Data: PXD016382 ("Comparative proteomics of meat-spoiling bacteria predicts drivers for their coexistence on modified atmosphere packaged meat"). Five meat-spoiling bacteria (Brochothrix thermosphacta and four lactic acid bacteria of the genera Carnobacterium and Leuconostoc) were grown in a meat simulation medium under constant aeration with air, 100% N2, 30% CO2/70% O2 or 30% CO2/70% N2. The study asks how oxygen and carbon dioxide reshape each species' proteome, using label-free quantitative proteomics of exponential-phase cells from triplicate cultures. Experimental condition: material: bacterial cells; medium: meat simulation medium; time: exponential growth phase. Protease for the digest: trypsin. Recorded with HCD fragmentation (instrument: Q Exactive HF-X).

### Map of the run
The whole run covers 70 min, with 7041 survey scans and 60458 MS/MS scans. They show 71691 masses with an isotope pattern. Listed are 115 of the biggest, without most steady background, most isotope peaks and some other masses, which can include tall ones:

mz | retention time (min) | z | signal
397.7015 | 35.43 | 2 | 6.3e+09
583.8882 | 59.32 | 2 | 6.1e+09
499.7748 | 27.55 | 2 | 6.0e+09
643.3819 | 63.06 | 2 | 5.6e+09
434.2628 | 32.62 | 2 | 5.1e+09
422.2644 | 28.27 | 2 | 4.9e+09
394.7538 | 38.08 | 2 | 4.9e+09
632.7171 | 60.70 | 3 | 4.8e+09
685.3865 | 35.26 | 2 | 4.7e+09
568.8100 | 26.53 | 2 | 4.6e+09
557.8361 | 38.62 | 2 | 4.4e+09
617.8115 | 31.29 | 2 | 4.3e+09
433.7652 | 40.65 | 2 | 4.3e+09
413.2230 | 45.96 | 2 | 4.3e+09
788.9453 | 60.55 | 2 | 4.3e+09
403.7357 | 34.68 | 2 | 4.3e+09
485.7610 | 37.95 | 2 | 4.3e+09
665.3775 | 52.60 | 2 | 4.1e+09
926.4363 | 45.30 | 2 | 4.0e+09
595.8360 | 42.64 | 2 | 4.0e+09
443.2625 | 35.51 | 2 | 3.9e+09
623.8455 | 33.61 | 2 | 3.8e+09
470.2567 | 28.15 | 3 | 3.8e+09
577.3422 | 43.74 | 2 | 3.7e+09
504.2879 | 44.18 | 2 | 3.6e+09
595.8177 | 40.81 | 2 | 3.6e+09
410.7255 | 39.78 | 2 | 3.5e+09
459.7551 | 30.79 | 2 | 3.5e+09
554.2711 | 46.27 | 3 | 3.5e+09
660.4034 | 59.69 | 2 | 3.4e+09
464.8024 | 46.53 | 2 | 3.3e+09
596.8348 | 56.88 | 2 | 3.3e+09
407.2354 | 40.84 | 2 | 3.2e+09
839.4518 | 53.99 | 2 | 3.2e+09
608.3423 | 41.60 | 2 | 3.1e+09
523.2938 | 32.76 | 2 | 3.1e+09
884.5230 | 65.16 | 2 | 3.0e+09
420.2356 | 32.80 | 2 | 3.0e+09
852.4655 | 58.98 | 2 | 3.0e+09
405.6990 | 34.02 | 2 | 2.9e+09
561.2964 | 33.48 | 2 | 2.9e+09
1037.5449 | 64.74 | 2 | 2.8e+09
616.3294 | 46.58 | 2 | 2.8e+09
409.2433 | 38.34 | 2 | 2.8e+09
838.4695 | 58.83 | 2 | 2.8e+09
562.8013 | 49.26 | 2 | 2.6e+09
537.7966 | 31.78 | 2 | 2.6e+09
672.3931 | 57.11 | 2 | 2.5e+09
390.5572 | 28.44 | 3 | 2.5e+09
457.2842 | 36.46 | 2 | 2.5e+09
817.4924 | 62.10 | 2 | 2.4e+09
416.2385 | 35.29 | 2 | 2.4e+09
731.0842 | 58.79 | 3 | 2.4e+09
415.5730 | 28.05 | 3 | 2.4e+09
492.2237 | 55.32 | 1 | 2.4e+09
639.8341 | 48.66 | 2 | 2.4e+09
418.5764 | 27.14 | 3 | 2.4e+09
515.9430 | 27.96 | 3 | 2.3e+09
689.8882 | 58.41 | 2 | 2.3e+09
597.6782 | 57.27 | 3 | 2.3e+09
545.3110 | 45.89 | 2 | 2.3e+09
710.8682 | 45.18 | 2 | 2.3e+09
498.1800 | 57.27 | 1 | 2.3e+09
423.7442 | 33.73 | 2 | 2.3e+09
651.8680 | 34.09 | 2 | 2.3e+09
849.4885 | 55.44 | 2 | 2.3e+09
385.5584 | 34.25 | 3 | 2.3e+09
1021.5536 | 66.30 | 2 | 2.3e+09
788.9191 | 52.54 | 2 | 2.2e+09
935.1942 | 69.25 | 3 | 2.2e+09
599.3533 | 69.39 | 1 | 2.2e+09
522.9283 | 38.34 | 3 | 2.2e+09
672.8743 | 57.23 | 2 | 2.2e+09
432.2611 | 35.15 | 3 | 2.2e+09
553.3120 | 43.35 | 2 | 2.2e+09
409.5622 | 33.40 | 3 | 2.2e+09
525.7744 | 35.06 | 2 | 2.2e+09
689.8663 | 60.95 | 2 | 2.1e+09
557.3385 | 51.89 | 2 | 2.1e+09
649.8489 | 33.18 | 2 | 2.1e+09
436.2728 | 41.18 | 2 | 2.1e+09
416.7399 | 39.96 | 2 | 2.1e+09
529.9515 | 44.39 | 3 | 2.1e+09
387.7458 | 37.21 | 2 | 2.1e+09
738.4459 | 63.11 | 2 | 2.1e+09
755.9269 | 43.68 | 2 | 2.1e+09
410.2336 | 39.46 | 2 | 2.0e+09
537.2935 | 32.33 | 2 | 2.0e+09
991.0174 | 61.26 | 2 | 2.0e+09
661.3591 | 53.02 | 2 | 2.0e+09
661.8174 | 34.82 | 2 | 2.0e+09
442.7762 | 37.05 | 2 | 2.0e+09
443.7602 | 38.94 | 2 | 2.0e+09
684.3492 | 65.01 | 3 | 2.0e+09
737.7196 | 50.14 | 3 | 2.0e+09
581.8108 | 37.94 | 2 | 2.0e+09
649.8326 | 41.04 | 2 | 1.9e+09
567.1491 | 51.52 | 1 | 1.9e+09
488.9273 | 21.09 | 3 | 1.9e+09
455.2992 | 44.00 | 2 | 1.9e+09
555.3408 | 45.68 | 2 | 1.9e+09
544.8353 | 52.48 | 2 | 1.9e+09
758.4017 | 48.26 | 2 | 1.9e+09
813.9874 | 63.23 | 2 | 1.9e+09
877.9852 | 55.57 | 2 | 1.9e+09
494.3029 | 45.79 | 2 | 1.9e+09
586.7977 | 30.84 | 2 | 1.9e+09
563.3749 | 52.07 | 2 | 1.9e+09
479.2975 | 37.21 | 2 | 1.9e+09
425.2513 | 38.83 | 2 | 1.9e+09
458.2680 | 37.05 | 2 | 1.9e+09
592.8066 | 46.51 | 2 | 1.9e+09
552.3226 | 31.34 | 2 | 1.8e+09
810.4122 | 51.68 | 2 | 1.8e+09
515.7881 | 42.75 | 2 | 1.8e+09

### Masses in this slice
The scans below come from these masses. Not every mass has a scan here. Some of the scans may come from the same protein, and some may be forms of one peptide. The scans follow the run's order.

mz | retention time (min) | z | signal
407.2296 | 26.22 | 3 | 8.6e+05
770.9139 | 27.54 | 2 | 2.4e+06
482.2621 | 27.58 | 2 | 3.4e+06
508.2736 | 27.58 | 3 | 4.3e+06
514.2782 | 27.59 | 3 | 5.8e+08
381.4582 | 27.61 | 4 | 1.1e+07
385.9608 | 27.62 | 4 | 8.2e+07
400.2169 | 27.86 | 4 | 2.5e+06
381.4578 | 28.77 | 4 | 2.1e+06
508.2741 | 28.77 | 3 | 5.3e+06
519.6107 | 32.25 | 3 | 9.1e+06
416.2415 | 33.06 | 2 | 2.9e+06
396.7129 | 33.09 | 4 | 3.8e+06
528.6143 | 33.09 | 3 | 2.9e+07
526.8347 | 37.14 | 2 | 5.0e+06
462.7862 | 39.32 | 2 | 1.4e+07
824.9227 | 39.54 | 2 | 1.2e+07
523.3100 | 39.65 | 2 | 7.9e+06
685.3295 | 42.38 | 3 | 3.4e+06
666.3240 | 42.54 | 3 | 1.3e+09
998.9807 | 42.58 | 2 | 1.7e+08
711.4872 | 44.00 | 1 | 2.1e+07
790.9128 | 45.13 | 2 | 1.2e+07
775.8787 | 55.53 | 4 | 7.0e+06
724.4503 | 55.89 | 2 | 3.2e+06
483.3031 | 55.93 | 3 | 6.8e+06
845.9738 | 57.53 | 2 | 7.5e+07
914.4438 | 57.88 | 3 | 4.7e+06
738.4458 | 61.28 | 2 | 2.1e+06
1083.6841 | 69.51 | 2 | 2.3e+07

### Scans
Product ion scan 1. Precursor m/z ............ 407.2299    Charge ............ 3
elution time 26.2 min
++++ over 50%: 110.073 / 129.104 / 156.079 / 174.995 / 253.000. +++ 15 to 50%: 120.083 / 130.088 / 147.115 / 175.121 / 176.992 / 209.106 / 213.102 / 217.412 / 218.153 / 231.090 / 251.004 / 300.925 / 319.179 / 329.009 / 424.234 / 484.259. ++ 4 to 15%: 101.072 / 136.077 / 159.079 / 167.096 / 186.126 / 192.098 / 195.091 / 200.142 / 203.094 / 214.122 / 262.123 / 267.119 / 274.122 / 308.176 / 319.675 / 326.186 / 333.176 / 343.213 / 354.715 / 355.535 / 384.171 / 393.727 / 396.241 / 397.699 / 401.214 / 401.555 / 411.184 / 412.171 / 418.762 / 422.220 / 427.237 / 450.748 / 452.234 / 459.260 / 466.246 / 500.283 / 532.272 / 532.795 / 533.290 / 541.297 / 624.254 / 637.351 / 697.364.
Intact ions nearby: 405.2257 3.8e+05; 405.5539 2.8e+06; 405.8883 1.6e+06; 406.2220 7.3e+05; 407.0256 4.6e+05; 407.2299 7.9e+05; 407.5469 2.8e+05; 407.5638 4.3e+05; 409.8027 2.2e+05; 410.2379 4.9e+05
Ranking:
* SKAHVNVGTIGH (secure, 98%)
Fragment assignments: 110.073: imm H, 156.079: y1, 213.102: y2, 484.259: y5, 424.234: b4, 319.179: b6^2, 466.246: y5-H2O, 214.122: y4^2, 195.091: y2-H2O, 422.220: internal AHVN, 427.237: y4, 637.351: b6, 326.186: y3, 401.555: precursor-NH3^3, 396.241: a4, 308.176: y3-H2O

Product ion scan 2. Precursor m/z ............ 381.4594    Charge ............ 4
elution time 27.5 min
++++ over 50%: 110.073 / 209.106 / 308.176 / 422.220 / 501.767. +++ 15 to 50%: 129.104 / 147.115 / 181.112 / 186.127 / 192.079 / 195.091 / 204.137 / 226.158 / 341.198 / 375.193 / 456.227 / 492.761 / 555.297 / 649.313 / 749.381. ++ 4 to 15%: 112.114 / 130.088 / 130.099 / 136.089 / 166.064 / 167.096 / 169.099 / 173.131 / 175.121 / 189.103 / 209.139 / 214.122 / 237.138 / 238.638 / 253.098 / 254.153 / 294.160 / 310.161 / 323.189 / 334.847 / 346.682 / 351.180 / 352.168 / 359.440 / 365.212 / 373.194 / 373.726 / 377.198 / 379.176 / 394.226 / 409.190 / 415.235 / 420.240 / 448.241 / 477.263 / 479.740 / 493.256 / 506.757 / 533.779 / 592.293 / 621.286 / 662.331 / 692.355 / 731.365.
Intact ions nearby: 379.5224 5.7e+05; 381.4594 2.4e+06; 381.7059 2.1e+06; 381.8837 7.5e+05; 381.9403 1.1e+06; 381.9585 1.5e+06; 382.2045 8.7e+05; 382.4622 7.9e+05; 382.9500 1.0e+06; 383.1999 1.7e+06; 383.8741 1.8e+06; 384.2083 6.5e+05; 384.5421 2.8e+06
Ranking:
* AHVNVGT(-h2o)IGHVDHGK (probable, 85%)
* another sequence or form (outside chance, 15%)
Fragment assignments: 209.106: b2, 110.073: imm H, 501.767: y10^2, 422.220: b4, 308.176: b3, 341.198: y3, 129.104: y1-H2O, 204.137: y2, 749.381: y7, 375.193: y7^2, 456.227: y4, 195.091: internal GH, 181.112: a2, 555.297: y5, 186.127: y2-H2O, 147.115: y1, 492.761: y10-H2O^2, 130.088: y1-NH3, 214.122: internal VN, 237.138: internal HV, 351.180: internal HVN, 167.096: internal GH-CO, 334.847: y10^3, 394.226: a4, 493.256: y10-NH3^2, 253.098: internal DH, 409.190: internal GHVD, 294.160: internal GHV, 323.189: y3-H2O, 377.198: precursor-NH3^4, 346.682: y6^2, 692.355: y6, 731.365: y7-H2O, 352.168: internal HVD, 254.153: internal GT(-h2o)I

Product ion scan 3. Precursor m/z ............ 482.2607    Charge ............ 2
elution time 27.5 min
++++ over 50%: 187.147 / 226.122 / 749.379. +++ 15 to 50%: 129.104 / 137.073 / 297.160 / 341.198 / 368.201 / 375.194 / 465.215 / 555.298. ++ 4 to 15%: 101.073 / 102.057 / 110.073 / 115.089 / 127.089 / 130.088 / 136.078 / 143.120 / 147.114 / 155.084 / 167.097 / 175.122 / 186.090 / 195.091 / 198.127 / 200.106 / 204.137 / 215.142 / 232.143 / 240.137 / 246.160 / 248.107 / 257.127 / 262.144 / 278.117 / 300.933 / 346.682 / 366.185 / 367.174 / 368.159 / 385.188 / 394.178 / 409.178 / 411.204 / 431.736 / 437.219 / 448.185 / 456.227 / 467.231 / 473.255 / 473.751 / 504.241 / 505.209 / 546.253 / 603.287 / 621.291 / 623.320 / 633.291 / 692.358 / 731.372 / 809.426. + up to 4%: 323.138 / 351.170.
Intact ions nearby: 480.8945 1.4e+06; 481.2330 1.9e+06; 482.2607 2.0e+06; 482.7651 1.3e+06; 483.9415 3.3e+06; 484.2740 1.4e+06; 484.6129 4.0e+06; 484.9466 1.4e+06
Relative to scan 2, this peptide measures about 559.30 Da lighter. Shared peaks include that scan's y2, y3, y4, y5, y6, y6^2, y7 and y7^2.
Ranking:
* TIGHVDHGK (secure, 99%)
Fragment assignments: 187.147: a2, 749.379: y7, 129.104: y1-H2O, 375.194: y7^2, 341.198: y3, 555.298: y5, 215.142: b2, 110.073: imm H, 456.227: y4, 195.091: internal GH, 204.137: y2, 346.682: y6^2, 473.255: precursor-H2O^2, 731.372: y7-H2O, 431.736: y8^2, 366.185: y7-H2O^2, 147.114: y1, 623.320: b6, 692.358: y6, 167.097: internal GH-CO, 130.088: y1-NH3, 473.751: precursor-NH3^2

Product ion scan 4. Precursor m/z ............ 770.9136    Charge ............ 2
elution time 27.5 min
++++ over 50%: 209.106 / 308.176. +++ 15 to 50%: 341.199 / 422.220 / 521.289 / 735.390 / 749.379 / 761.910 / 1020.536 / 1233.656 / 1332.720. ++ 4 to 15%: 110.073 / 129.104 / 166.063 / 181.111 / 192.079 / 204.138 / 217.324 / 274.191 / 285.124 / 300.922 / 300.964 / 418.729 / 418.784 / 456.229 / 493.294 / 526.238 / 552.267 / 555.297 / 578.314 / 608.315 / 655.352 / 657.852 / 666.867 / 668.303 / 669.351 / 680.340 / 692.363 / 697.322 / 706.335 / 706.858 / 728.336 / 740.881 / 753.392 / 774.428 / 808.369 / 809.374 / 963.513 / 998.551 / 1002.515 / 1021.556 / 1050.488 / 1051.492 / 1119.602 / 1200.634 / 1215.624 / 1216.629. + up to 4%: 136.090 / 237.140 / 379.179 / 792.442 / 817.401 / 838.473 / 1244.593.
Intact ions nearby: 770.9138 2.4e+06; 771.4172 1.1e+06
Against scan 2, the neutral mass is about 18.00 Da heavier. Recurring here: scan 2's b3, b4, y2, y3, y4, y5, y6 and y7.
Ranking:
* AHVNVGTIGHVDHGK (secure, 99%)
Fragment assignments: 209.106: b2, 308.176: b3, 1020.536: y10, 1233.656: y12, 521.289: b5, 761.910: precursor-H2O^2, 1332.720: y13, 341.199: y3, 422.220: b4, 749.379: y7, 735.390: y14^2, 1119.602: y11, 666.867: y13^2, 110.073: imm H, 493.294: a5, 1200.634: b12, 181.111: a2, 963.513: y9, 456.229: y4, 1216.629: y12-NH3, 555.297: y5, 204.138: y2, 608.315: y12-H2O^2, 692.363: y6, 1002.515: y10-H2O, 129.104: y1-H2O, 578.314: b6, 669.351: b13^2, 1215.624: y12-H2O, 774.428: b8-H2O, 657.852: y13-H2O^2, 792.442: b8, 237.140: internal HV

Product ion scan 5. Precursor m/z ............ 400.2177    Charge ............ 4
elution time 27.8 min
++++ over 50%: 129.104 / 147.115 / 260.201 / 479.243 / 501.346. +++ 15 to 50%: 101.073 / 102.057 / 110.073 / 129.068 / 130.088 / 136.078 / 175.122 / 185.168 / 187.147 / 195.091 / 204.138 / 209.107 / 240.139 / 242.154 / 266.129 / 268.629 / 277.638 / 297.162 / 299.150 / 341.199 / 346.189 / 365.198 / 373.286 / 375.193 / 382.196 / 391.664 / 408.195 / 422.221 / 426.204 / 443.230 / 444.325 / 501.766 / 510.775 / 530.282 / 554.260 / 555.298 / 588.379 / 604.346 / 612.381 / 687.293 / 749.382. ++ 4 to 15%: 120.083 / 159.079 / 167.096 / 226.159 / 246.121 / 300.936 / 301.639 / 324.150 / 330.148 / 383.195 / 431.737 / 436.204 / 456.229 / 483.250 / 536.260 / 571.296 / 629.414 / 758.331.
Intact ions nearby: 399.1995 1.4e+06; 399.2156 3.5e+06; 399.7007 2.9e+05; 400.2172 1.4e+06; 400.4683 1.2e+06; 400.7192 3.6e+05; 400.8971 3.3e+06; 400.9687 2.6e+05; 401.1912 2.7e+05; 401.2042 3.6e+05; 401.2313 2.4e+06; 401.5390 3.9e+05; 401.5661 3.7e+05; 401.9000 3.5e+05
Against scan 4, the neutral mass is about 57.03 Da heavier. Recurring here: that scan's y2, y3, y4, y5 and y7. Shifted by that mass: scan 4's b2 to 266.129, b3 to 365.198, b4 to 479.243.
Ranking:
* (cam)-AHVNVGTIGHVDHGK (favoured, 80%)
* AH(cam)VNVGTIGHVDHGK (outside chance, 5%)
Too few site-determining ions to place the modification firmly.
Fragment assignments (best match): 129.104: y1-H2O, 479.243: b4, 147.115: y1, 266.129: b2, 101.073: a1, 110.073: imm H, 501.766: y10-H2O^2, 749.382: y7, 341.199: y3, 130.088: y1-NH3, 375.193: y7^2, 365.198: b3, 129.068: b1, 510.775: y10^2, 555.298: y5, 204.138: y2, 431.737: y8^2, 456.229: y4

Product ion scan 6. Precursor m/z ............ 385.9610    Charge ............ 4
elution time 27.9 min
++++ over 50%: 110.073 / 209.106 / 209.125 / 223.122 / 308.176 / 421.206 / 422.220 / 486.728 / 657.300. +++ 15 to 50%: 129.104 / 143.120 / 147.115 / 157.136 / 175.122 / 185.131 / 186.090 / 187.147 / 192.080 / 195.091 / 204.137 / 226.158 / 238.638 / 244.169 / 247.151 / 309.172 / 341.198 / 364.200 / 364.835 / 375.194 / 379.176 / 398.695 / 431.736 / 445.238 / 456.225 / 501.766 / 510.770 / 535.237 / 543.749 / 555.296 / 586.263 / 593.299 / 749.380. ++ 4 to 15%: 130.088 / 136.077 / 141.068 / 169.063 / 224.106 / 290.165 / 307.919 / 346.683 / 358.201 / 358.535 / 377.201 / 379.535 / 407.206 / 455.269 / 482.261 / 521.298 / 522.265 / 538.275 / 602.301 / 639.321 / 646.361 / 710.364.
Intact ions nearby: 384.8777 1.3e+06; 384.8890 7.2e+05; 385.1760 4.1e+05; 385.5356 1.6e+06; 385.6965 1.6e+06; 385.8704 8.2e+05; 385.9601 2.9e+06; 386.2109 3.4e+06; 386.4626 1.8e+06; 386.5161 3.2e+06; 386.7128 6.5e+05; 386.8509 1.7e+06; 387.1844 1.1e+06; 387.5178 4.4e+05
The same neutral mass as scan 4, at another charge and at about the same time. Recurring here: that scan's b2, b3, b4, y2, y3, y4, y5 and y7.
Ranking:
* AHVNVGTIGHVDHGK (secure, 99%)
Fragment assignments: 110.073: imm H, 422.220: b4, 209.106: b2, 308.176: b3, 129.104: y1-H2O, 375.194: y7^2, 501.766: y10-H2O^2, 341.198: y3, 749.380: y7, 204.137: y2, 555.296: y5, 456.225: y4, 147.115: y1, 510.770: y10^2, 431.736: y8^2, 290.165: b3-H2O, 482.261: y9^2, 346.683: y6^2, 130.088: y1-NH3

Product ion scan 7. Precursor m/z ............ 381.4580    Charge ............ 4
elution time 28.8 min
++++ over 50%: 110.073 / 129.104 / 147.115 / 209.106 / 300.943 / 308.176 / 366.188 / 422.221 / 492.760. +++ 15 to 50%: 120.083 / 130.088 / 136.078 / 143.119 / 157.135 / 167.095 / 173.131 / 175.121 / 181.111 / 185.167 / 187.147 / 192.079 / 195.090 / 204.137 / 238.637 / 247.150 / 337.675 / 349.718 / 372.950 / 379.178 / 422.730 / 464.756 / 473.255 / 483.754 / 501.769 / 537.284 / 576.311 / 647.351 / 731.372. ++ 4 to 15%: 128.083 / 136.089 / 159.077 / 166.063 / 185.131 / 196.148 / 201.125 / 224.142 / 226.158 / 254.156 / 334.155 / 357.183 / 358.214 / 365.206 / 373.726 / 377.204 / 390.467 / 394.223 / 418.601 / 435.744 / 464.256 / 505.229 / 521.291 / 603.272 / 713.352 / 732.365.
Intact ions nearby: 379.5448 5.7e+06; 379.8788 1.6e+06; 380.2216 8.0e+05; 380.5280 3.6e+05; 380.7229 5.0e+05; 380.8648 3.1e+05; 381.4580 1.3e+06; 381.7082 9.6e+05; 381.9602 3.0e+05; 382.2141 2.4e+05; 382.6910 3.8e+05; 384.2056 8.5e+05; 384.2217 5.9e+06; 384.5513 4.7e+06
Same precursor as scan 2. A modification may sit on another residue here, which would move the fragments between the two sites. The peaks in common include scan 2's b2, b3, b4, y1, y2 and y10^2.
Ranking:
* AHVNVGTIGHVD(-h2o)HGK (probable, 85%)
* another sequence or form (outside chance, 15%)
Fragment assignments: 129.104: y1-H2O, 422.221: b4, 209.106: b2, 110.073: imm H, 366.188: y7^2, 492.760: y10-H2O^2, 308.176: b3, 147.115: y1, 731.372: y7, 422.730: y8^2, 501.769: y10^2, 473.255: y9^2, 195.090: internal GH, 537.284: y5, 337.675: y6^2, 130.088: y1-NH3, 167.095: internal GH-CO, 204.137: y2, 181.111: a2, 521.291: b5, 357.183: y7-H2O^2, 159.077: internal GT, 713.352: y7-H2O, 334.155: internal HVD(-h2o), 377.204: precursor-NH3^4, 394.223: a4

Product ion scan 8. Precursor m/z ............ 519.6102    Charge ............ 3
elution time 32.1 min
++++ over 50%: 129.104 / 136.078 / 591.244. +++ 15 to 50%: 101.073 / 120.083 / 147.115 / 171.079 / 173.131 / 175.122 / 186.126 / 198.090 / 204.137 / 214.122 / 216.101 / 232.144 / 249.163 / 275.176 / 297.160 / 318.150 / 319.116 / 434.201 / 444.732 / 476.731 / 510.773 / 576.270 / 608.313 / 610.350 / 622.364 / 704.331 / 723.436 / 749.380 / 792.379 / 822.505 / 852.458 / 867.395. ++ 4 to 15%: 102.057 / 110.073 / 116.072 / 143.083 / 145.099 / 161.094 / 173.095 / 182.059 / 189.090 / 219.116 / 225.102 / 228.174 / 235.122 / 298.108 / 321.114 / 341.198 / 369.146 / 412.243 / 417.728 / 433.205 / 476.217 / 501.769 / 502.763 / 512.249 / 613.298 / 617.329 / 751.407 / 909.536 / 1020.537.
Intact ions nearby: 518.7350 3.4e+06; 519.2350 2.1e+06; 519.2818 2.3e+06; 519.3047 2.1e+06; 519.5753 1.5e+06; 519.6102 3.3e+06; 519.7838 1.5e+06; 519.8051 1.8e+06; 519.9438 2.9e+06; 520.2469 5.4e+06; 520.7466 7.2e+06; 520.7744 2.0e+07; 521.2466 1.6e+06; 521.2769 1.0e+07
Ranking:
* AH(ox)VNVGTIGHVDHGK (uncertain, 40%)
* another sequence or form (uncertain, 60%)
Fragment assignments: 129.104: y1-H2O, 510.773: y10^2, 147.115: y1, 186.126: y2-H2O, 204.137: y2, 749.380: y7, 341.198: y3, 501.769: b10^2, 225.102: b2, 1020.537: y10, 110.073: imm H, 617.329: y12^2

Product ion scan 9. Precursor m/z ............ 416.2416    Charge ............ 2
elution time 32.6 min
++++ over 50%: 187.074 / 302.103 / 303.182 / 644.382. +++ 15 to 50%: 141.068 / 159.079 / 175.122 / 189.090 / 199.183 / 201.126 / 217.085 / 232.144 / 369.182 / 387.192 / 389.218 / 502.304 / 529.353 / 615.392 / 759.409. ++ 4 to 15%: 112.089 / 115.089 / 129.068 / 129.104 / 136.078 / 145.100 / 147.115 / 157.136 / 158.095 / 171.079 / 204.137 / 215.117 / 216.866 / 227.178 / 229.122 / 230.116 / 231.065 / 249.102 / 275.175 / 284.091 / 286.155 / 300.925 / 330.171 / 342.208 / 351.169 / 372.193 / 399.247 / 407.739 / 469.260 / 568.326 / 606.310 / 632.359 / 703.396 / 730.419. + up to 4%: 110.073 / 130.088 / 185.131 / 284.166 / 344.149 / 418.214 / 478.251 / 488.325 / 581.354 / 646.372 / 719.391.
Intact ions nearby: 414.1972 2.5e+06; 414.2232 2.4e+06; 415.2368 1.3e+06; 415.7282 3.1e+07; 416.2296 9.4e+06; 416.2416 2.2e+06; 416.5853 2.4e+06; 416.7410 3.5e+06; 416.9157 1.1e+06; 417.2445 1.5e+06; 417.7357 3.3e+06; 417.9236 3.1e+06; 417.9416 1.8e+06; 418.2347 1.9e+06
Ranking:
* TDLINAGK (probable, 90%)
Fragment assignments: 615.392: y6, 217.085: b2, 502.304: y5, 389.218: y4, 189.090: a2, 129.104: y1-H2O, 730.419: y7, 275.175: y3, 204.137: y2, 147.115: y1, 372.193: y4-NH3, 330.171: b3, 130.088: y1-NH3

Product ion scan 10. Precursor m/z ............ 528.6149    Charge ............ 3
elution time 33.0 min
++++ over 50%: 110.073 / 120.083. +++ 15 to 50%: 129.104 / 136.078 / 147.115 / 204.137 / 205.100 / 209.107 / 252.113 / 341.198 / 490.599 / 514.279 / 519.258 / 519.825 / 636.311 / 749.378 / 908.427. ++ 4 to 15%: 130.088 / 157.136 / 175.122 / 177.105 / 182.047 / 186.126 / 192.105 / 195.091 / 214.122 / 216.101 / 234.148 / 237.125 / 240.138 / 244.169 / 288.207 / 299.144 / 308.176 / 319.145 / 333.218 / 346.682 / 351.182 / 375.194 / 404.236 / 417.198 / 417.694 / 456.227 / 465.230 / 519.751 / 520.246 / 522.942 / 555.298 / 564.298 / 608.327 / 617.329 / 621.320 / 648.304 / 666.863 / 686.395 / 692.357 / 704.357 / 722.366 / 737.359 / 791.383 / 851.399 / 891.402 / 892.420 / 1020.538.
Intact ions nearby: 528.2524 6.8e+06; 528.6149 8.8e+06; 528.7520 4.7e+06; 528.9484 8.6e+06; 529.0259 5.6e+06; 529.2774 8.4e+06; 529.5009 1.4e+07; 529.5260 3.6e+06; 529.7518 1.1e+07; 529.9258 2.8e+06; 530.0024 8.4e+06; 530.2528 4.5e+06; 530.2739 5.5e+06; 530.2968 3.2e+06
Relative to scan 6, the neutral mass is about 43.01 Da heavier. Recurring here: scan 6's y1, y2, y3, y4, y5, y6^2, y7 and y7^2. Moved by the same mass: that scan's b2 to 252.113, b3 to 351.182, b4 to 465.230.
Ranking:
* (carb)-AHVNVGTIGHVDHGK (probable, 85%)
* another sequence or form (outside chance, 15%)
Fragment assignments: 110.073: imm H, 252.113: b2, 129.104: y1-H2O, 749.378: y7, 341.198: y3, 147.115: y1, 490.599: y14^3, 204.137: y2, 465.230: b4, 351.182: b3, 186.126: y2-H2O, 555.298: y5, 346.682: y6^2, 375.194: y7^2, 456.227: y4, 666.863: y13^2, 704.357: b7-H2O, 130.088: y1-NH3, 692.357: y6, 617.329: y12^2, 1020.538: y10, 522.942: precursor-NH3^3, 621.320: b6, 564.298: b5, 308.176: internal IGH, 722.366: b7, 608.327: y12-H2O^2

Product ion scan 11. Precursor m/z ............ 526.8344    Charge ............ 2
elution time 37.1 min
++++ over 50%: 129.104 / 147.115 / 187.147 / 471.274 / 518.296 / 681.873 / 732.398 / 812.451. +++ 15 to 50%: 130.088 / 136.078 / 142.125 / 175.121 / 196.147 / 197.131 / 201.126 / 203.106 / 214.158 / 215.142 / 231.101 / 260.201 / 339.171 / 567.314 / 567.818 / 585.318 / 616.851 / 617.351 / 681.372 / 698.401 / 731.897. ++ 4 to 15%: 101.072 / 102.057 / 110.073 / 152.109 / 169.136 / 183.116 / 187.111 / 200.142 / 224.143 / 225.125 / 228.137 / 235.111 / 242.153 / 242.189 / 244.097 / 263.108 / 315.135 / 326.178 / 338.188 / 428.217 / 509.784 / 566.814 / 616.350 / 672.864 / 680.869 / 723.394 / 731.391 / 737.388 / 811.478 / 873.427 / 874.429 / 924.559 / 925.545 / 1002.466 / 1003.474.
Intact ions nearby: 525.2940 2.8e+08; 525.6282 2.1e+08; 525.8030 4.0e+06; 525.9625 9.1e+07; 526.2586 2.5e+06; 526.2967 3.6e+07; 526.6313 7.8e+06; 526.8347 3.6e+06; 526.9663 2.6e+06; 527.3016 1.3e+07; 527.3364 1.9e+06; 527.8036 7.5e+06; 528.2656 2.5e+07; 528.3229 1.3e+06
Ranking:
* KLIDVLHSK (probable, 90%)
Fragment assignments: 147.115: y1, 130.088: y1-NH3, 811.478: y7, 924.559: y8, 242.189: b2, 110.073: imm H

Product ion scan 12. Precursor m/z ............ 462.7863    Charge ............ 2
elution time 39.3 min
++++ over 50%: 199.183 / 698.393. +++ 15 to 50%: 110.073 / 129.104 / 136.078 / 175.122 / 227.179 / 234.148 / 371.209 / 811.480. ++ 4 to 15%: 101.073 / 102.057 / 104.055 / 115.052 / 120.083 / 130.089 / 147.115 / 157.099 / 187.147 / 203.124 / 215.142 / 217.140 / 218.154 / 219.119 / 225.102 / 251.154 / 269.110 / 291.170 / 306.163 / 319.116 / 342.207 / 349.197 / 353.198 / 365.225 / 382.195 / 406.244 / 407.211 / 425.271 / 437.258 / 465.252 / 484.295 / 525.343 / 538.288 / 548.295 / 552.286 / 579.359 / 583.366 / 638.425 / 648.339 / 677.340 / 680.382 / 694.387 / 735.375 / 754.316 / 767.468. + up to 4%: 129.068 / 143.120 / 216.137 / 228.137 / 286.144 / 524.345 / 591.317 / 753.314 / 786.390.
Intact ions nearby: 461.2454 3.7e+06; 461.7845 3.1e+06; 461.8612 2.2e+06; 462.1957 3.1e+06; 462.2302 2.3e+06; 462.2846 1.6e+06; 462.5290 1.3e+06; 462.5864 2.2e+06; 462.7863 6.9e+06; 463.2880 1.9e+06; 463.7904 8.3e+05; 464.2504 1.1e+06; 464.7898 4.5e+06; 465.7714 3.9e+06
Ranking:
* LIDVLHSK (secure, 99%)
Fragment assignments: 199.183: a2, 698.393: y6, 129.104: y1-H2O, 371.209: y3, 110.073: imm H, 234.148: y2, 227.179: b2, 811.480: y7, 465.252: internal DVLH, 583.366: y5, 147.115: y1, 484.295: y4, 342.207: b3, 680.382: y6-H2O, 130.089: y1-NH3, 437.258: internal VLHS, 406.244: y7^2, 251.154: internal LH, 353.198: y3-H2O, 225.102: internal HS, 216.137: y2-H2O

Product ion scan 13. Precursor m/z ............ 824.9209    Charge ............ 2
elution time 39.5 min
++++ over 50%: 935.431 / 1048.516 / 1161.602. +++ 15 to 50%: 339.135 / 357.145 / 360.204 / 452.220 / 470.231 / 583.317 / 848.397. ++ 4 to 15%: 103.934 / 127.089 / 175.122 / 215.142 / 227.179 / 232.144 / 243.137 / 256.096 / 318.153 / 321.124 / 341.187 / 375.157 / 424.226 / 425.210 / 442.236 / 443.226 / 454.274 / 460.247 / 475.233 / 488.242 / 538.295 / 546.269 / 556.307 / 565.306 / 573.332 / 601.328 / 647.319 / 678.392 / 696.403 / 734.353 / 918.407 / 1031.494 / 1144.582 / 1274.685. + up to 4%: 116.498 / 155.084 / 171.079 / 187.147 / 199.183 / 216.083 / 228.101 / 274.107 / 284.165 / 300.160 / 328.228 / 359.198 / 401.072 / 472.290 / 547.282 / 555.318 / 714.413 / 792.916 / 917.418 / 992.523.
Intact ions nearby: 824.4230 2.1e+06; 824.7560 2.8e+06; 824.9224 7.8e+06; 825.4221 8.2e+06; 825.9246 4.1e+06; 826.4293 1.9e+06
Ranking:
* EGSTILISNSTADQGR (secure, 99%)
Fragment assignments: 935.431: y9, 1048.516: y10, 1161.602: y11, 470.231: b5-H2O, 357.145: b4-H2O, 360.204: y3, 583.317: b6-H2O, 848.397: y8, 488.242: b5, 460.247: a5, 601.328: b6, 734.353: y7, 375.157: b4, 647.319: y6, 918.407: y9-NH3, 1274.685: y12, 475.233: y4, 573.332: a6, 546.269: y5, 232.144: y2, 696.403: b7-H2O, 1031.494: y10-NH3, 175.122: y1, 227.179: internal IL, 1144.582: y11-NH3, 256.096: b3-H2O, 215.142: internal TI, 328.228: internal TIL, 359.198: internal GSTI, 199.183: internal IL-CO, 274.107: b3, 917.418: y9-H2O, 714.413: b7, 187.147: internal TI-CO

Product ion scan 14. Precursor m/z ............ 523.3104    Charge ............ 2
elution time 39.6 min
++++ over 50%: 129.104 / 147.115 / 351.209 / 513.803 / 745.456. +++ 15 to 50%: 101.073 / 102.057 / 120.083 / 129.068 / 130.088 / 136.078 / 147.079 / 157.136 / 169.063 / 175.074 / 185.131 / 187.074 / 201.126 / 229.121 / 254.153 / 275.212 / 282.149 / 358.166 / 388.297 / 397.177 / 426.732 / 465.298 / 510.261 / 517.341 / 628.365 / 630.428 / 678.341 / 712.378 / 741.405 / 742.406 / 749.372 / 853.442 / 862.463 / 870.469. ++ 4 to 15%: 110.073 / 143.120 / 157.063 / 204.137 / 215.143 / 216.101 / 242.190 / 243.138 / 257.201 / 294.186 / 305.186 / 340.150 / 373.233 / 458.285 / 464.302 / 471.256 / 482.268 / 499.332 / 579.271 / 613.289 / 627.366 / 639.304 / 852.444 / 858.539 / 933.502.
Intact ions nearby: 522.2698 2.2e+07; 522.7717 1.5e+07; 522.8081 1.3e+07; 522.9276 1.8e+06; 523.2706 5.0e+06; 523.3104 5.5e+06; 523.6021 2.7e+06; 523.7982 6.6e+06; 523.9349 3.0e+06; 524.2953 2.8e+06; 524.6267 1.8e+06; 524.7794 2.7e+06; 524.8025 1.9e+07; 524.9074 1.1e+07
Ranking:
* EGIDLEIKK isolated at M+1 (secure, 99%)
Fragment assignments: 129.104: y1-H2O, 147.115: y1, 513.803: precursor-H2O^2, 745.456: y6, 130.088: y1-NH3, 397.177: b4-H2O, 102.057: a1, 630.428: y5, 275.212: y2, 517.341: y4, 187.074: b2, 388.297: y3, 358.166: internal DLE, 282.149: b3-H2O, 169.063: b2-H2O, 510.261: b5-H2O, 458.285: y8^2, 373.233: y6^2, 639.304: b6-H2O, 499.332: y4-H2O, 257.201: y2-H2O, 858.539: y7

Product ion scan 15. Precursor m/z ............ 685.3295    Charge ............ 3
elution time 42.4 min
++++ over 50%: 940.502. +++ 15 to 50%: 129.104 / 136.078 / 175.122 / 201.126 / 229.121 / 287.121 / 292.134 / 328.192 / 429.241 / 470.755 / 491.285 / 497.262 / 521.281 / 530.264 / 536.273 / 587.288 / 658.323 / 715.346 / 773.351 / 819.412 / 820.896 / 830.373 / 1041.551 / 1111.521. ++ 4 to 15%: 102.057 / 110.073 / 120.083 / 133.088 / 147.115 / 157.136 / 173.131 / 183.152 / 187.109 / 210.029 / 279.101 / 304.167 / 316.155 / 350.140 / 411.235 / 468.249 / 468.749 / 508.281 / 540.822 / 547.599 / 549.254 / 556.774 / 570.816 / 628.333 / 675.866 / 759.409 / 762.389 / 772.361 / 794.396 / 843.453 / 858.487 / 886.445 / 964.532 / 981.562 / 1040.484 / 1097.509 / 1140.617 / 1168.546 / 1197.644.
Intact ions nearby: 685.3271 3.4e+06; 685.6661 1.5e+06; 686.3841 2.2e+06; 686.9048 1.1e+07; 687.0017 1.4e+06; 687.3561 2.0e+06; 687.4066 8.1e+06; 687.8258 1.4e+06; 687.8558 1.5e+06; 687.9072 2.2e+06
Ranking:
* KGFAEASAYD(cam)AIDGAPEER (outside chance, 20%)
* KGFAE(cam)ASAYDAIDGAPEER (outside chance, 10%)
* another sequence or form (favoured, 70%)
Too few site-determining ions to place the modification firmly.
Fragment assignments (best match): 773.351: y7, 136.078: imm Y, 658.323: y6, 530.264: y4, 175.122: y1, 587.288: b6-NH3, 1111.521: y10-H2O, 762.389: b8, 1168.546: b11, 1097.509: b10, 120.083: imm F, 886.445: y8, 549.254: b10^2, 102.057: imm E, 304.167: y2

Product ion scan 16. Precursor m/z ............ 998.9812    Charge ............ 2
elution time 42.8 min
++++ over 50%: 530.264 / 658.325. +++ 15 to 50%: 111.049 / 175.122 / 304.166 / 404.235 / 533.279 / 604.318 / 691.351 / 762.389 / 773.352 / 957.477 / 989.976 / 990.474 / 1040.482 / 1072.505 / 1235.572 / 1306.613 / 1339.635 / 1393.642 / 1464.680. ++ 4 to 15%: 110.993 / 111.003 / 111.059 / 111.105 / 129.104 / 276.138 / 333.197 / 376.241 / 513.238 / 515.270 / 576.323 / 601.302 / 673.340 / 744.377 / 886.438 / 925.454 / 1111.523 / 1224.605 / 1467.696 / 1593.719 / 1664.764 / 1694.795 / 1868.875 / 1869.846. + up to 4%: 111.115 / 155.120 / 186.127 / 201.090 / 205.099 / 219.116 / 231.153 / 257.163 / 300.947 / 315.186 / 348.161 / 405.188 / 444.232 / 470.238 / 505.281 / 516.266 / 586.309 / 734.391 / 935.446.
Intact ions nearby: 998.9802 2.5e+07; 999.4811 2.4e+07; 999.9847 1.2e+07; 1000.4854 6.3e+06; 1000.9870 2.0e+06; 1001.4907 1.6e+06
Ranking:
* KGFAEASAYDAIDGAPEER (secure, 99%)
Fragment assignments: 658.325: y6, 530.264: y4, 957.477: y9, 1235.572: y11, 990.474: precursor-NH3^2, 604.318: b6, 1393.642: y13, 1339.635: b13, 773.352: y7, 533.279: b5, 304.166: y2, 1072.505: y10, 1040.482: b10, 1464.680: y14, 1306.613: y12, 762.389: b8, 989.976: precursor-H2O^2, 404.235: b4, 175.122: y1, 691.351: b7, 1467.696: b15, 925.454: b9, 886.438: y8, 1593.719: y15, 333.197: b3, 1224.605: b12, 513.238: y4-NH3, 1111.523: b11, 515.270: b5-H2O, 576.323: a6, 1664.764: y16, 601.302: y5, 276.138: internal GFA, 376.241: a4, 744.377: b8-H2O, 673.340: b7-H2O, 201.090: internal AE, 505.281: a5, 186.127: b2, 315.186: b3-H2O, 586.309: b6-H2O, 734.391: a8, 219.116: internal FA, 348.161: internal FAE, 470.238: y9-H2O^2, 205.099: internal GF

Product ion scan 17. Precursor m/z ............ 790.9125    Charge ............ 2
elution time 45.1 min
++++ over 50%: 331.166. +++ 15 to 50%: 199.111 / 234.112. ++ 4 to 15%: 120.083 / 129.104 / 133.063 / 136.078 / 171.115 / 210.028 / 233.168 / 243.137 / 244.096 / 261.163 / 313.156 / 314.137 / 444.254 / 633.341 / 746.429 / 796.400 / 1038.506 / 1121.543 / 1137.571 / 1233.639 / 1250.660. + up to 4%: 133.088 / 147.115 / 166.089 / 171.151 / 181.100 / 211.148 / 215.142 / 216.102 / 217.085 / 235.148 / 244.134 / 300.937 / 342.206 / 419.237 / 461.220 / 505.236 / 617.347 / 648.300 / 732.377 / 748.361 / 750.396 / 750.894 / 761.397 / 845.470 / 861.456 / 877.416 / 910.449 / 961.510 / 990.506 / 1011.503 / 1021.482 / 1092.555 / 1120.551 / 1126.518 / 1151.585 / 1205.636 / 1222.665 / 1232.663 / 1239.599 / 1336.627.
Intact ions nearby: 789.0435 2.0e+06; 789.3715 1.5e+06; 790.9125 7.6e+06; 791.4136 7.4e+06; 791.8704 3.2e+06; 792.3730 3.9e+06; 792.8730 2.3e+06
Ranking:
* FIEDKYNGAVLPTN (secure, 99%)
Fragment assignments: 331.166: y3, 199.111: internal PT, 234.112: y2, 444.254: y4, 1250.660: b11, 313.156: y3-H2O, 171.115: internal AV, 233.168: a2, 243.137: internal IE, 1137.571: b10, 120.083: imm F, 136.078: imm Y, 1038.506: b9, 133.063: y1, 261.163: b2, 314.137: y3-NH3, 796.400: b6, 1233.639: b11-NH3, 215.142: internal IE-CO, 216.102: y2-H2O, 1120.551: b10-NH3, 211.148: internal LP, 910.449: b7, 181.100: internal PT-H2O, 1222.665: a11, 244.134: internal DK, 505.236: b4, 217.085: y2-NH3, 1021.482: b9-NH3

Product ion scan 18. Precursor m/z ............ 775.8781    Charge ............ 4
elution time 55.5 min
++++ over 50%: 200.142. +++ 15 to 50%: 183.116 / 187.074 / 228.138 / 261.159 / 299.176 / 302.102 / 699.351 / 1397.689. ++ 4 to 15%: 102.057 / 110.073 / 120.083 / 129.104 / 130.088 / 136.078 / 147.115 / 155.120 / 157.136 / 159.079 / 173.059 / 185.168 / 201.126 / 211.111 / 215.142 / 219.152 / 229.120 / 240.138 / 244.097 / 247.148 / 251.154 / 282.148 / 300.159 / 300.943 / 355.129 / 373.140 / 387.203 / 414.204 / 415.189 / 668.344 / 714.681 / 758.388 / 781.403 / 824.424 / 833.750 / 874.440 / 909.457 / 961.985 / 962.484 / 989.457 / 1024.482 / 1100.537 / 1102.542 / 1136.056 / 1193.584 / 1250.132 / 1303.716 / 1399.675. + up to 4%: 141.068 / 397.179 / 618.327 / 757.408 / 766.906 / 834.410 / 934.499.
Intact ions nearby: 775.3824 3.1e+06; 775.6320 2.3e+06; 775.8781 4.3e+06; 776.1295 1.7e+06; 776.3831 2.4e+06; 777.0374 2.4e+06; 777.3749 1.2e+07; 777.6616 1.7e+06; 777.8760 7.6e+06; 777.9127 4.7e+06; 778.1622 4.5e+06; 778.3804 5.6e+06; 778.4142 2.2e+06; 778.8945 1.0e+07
Ranking:
* NLADGELDANYFQHIPYLDQYNKDNK isolated at M+2 (secure, 98%)
Fragment assignments: 200.142: a2, 228.138: b2, 1397.689: y11, 187.074: internal AD, 302.102: internal DGE, 261.159: y2, 699.351: y11^2, 299.176: b3, 120.083: imm F, 1193.584: y19^2, 136.078: imm Y, 129.104: y1-H2O, 300.159: internal LAD, 373.140: internal ADGE, 1136.056: y18^2, 244.097: internal DQ, 147.115: y1, 201.126: internal LD-CO, 159.079: internal AD-CO, 110.073: imm H, 962.484: y15^2 M+1, 211.111: b2-NH3, 1250.132: y20^2, 229.120: internal LD, 102.057: imm E, 781.403: y6, 415.189: internal DGEL, 1024.482: y8, 1100.537: y17^2, 173.059: internal DG, 282.148: b3-NH3, 833.750: y20^3, 251.154: internal HI, 961.985: y15^2, 909.457: y7, 414.204: b4, 130.088: y1-NH3, 824.424: y13^2, 618.327: y5, 397.179: b4-NH3

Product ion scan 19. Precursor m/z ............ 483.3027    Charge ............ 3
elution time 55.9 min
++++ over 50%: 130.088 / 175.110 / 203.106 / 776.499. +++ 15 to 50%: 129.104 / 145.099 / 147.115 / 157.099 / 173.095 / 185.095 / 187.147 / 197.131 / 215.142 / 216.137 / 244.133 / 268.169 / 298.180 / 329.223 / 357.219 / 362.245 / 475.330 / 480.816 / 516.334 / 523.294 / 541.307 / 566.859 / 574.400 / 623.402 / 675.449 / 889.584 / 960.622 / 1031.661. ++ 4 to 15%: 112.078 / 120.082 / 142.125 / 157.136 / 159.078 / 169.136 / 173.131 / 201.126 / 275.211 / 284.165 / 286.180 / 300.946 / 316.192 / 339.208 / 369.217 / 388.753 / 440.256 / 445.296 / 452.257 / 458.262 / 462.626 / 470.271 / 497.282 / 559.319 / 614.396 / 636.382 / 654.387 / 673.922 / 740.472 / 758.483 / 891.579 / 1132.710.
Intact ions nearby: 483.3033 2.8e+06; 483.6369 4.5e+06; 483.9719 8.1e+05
Ranking:
* TTLTAAITTVLSKK (secure, 99%)
Fragment assignments: 175.110: a2, 130.088: y1-NH3, 776.499: y7, 203.106: b2, 187.147: internal TL-CO, 566.859: y11^2, 675.449: y6, 475.330: y4, 185.095: b2-H2O, 215.142: internal TL, 244.133: internal TAA, 889.584: y8, 960.622: y9, 362.245: y3, 574.400: y5, 1031.661: y10, 623.402: y12^2, 129.104: y1-H2O, 268.169: internal LTA-H2O, 357.219: internal LTAA, 516.334: y10^2, 173.095: internal TA, 298.180: b3-H2O, 197.131: internal TL-H2O, 145.099: internal TA-CO, 480.816: y9^2, 329.223: y6-H2O^2, 216.137: internal SK, 541.307: b6-H2O, 147.115: y1, 388.753: y7^2, 275.211: y2, 286.180: internal LTA, 1132.710: y11, 173.131: internal TV-CO, 445.296: y8^2, 559.319: b6, 614.396: y12-H2O^2, 201.126: internal TV, 470.271: b5-H2O, 316.192: b3, 758.483: y7-H2O, 654.387: b7-H2O, 673.922: y13^2

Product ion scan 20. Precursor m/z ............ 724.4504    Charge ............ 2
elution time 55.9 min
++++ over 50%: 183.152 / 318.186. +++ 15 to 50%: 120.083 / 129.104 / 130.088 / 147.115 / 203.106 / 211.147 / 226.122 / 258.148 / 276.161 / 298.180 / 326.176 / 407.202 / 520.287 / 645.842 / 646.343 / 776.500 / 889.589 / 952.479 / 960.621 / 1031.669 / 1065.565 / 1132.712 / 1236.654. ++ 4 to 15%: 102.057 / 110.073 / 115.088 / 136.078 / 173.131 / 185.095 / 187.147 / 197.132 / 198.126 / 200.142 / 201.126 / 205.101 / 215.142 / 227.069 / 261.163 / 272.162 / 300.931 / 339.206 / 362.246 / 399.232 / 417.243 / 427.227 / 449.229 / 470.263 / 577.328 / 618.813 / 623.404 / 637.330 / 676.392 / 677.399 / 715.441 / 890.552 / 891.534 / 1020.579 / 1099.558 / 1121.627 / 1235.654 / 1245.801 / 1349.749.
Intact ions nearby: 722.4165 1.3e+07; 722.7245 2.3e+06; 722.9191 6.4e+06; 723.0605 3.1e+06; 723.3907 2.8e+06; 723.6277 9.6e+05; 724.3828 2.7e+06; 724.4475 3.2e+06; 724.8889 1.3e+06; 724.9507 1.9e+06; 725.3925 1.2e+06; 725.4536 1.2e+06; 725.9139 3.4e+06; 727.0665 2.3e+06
Same neutral mass as scan 19, in a different charge state and at about the same time. The peaks in common include that scan's y1, y3, y7, y8, y9, y10, y11 and y12^2.
Ranking:
* TTLTAAITTVLSKK (secure, 99%)
Fragment assignments: 129.104: y1-H2O, 147.115: y1, 960.621: y9, 298.180: b3-H2O, 1132.712: y11, 776.500: y7, 1031.669: y10, 889.589: y8, 130.088: y1-NH3, 203.106: b2, 185.095: b2-H2O, 715.441: precursor-H2O^2, 623.404: y12^2, 1245.801: y12, 399.232: b4-H2O, 362.246: y3, 417.243: b4, 470.263: b5-H2O

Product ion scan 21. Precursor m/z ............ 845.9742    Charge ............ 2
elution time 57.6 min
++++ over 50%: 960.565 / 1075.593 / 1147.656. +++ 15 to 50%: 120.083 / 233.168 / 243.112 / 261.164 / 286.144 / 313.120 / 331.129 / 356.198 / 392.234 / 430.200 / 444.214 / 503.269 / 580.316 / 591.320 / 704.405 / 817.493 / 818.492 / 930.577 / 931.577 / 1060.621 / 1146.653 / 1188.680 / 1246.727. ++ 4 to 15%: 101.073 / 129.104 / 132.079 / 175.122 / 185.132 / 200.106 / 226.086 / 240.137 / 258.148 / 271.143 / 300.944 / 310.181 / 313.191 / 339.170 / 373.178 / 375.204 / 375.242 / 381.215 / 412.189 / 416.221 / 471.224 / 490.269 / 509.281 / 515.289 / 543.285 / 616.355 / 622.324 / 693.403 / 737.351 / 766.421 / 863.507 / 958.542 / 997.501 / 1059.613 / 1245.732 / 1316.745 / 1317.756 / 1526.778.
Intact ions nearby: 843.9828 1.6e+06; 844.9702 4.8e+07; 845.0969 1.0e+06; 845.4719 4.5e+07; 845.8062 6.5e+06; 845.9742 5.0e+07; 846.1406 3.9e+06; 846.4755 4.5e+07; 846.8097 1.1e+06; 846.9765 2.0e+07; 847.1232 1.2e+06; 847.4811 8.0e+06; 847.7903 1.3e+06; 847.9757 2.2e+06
Ranking:
* FLNQIDPGLLAQAYK (secure, 99%)
Fragment assignments: 960.565: y9, 1075.593: y10, 233.168: a2, 120.083: imm F, 503.269: b4, 261.164: b2, 1188.680: y11, 356.198: internal LNQ, 580.316: y5, 313.191: internal LAQ, 693.403: y6, 509.281: y4, 101.073: imm Q, 375.204: b3, 381.215: y3, 471.224: internal NQID, 616.355: b5, 310.181: y2, 863.507: y8, 129.104: y1-H2O, 271.143: internal AQA, 1316.745: y12
Likely co-fragmented peptide: IGDSAVSELILTDTVR (2+, m/z 844.97): 175.122: y1, 286.144: b3, 373.178: b4, 375.242: y3, 444.214: b5, 490.269: y4, 543.285: b6, 591.320: y5, 704.405: y6, 817.493: y7, 930.577: y8, 1059.613: y9, 1146.653: y10, 1245.732: y11

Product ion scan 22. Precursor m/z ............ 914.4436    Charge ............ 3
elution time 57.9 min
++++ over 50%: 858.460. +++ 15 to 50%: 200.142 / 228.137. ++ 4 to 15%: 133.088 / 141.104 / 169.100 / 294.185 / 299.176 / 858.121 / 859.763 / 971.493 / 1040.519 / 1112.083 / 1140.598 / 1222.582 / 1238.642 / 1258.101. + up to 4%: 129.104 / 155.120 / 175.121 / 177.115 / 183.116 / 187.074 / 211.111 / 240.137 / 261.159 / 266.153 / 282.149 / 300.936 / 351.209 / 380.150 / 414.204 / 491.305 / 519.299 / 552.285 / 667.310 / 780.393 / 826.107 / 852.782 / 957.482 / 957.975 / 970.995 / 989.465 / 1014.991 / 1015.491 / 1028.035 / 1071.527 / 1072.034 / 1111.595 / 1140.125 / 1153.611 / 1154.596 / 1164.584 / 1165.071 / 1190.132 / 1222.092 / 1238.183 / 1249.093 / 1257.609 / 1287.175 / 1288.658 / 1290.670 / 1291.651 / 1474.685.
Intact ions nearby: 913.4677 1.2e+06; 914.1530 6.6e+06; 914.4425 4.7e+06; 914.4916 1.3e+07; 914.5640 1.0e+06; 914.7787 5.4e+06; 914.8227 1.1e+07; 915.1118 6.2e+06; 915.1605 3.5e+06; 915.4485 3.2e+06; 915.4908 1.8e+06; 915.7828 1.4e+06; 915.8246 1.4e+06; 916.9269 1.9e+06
Ranking:
* NLADGELDANYFQHIPYLDQYNK (secure, 99%)
Fragment assignments: 200.142: a2, 228.137: b2, 1040.519: y8, 1258.101: y21^2 M+1, 299.176: b3, 1072.034: y17^2 M+1, 552.285: y4, 1015.491: y16^2 M+1, 1257.609: y21^2, 261.159: y2, 1071.527: y17^2, 1153.611: y9, 667.310: y5, 1014.991: y16^2, 1222.092: y20^2, 211.111: b2-NH3, 1290.670: y10, 282.149: b3-NH3, 129.104: y1-H2O, 414.204: b4, 957.482: y15^2, 1249.093: y21-NH3^2, 780.393: y6

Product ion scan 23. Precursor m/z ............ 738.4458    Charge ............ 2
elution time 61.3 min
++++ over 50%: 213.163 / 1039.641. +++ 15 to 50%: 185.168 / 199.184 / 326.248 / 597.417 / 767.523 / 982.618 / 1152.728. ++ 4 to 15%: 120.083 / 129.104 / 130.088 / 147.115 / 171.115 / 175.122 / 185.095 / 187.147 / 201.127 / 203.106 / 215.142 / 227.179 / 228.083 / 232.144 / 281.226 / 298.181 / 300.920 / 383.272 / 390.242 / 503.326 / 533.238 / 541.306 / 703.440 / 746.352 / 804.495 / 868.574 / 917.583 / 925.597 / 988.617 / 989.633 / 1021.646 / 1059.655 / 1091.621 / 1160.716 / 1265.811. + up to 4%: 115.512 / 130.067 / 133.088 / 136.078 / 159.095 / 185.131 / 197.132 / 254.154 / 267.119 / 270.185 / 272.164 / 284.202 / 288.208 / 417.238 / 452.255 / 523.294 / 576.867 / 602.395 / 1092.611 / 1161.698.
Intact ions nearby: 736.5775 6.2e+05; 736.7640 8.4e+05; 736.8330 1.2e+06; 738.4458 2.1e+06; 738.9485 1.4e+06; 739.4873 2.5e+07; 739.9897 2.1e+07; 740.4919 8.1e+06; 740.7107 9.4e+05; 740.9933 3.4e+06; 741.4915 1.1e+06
Against scan 19, the neutral mass is about 27.99 Da heavier. The peaks in common include scan 19's b2 and y1. Moved by the same mass: scan 19's y3 to 390.242, y4 to 503.326, y5 to 602.395, y6 to 703.440, y7 to 804.495.
Ranking:
* TTLTAAITTVLS(fo)KK (favoured, 65%)
* TTLTAAITTVLSK(fo)K (outside chance, 25%)
Too few site-determining ions to place the modification firmly.
Fragment assignments (best match): 804.495: y7, 988.617: y9, 917.583: y8, 1059.655: y10, 298.181: b3-H2O, 1160.716: y11, 185.095: b2-H2O, 390.242: y3, 203.106: b2, 129.104: y1-H2O, 541.306: b6-H2O, 503.326: y4, 147.115: y1, 703.440: y6, 130.088: y1-NH3, 417.238: b4, 602.395: y5

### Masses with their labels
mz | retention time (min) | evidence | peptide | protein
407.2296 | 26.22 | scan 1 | SKAHVNVGTIGH | tuf
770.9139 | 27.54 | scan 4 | AHVNVGTIGHVDHGK | tuf
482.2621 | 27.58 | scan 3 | TIGHVDHGK | tuf
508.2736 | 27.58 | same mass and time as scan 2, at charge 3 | AHVNVGT(-h2o)IGHVDHGK | tuf
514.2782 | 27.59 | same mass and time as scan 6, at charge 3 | AHVNVGTIGHVDHGK | tuf
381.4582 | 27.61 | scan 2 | AHVNVGT(-h2o)IGHVDHGK | tuf
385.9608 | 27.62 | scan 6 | AHVNVGTIGHVDHGK | tuf
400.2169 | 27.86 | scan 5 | (cam)-AHVNVGTIGHVDHGK (site uncertain) | tuf
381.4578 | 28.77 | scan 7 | AHVNVGTIGHVD(-h2o)HGK | tuf
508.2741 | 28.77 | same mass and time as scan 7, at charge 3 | AHVNVGTIGHVD(-h2o)HGK | tuf
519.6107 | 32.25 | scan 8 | AH(ox)VNVGTIGHVDHGK (only a guess) | tuf, if the peptide is right
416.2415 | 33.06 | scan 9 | TDLINAGK | metQ
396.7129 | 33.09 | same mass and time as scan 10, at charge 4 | (carb)-AHVNVGTIGHVDHGK | tuf
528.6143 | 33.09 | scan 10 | (carb)-AHVNVGTIGHVDHGK | tuf
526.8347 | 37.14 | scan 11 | KLIDVLHSK | metQ
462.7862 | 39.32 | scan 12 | LIDVLHSK | metQ
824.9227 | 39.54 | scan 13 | EGSTILISNSTADQGR | metQ
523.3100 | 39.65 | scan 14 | EGIDLEIKK isolated at M+1 | metQ
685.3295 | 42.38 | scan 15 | KGFAEASAYD(cam)AIDGAPEER (only a guess) | tuf, if the peptide is right
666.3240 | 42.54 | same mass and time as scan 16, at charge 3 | KGFAEASAYDAIDGAPEER | tuf
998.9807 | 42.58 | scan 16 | KGFAEASAYDAIDGAPEER | tuf
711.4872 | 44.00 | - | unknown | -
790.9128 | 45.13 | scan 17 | FIEDKYNGAVLPTN | metQ
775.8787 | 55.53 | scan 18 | NLADGELDANYFQHIPYLDQYNKDNK isolated at M+2 | metQ
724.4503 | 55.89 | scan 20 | TTLTAAITTVLSKK | tuf
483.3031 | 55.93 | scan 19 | TTLTAAITTVLSKK | tuf
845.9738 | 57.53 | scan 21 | FLNQIDPGLLAQAYK | metQ
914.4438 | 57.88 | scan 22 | NLADGELDANYFQHIPYLDQYNK | metQ
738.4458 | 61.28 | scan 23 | TTLTAAITTVLS(fo)KK (site uncertain) | tuf
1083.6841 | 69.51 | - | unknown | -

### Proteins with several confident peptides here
- Scans 1, 2, 3, 4, 5, 6, 7, 10, 16, 19, 20 and 23: 5 peptides of Elongation factor Tu (tuf, A0A1D2KGU1). These scans cover residues 9-57 of its 394 residues. Scans 8 and 15 may belong here too.
- Scans 9, 11, 12, 13, 14, 17, 18, 21 and 22: 9 peptides of Lipoprotein (metQ, A0A1D2LEG8). These scans cover residues 55-63, 73-106, 127-142, 178-192, 245-253 and 258-271 of its 271 residues.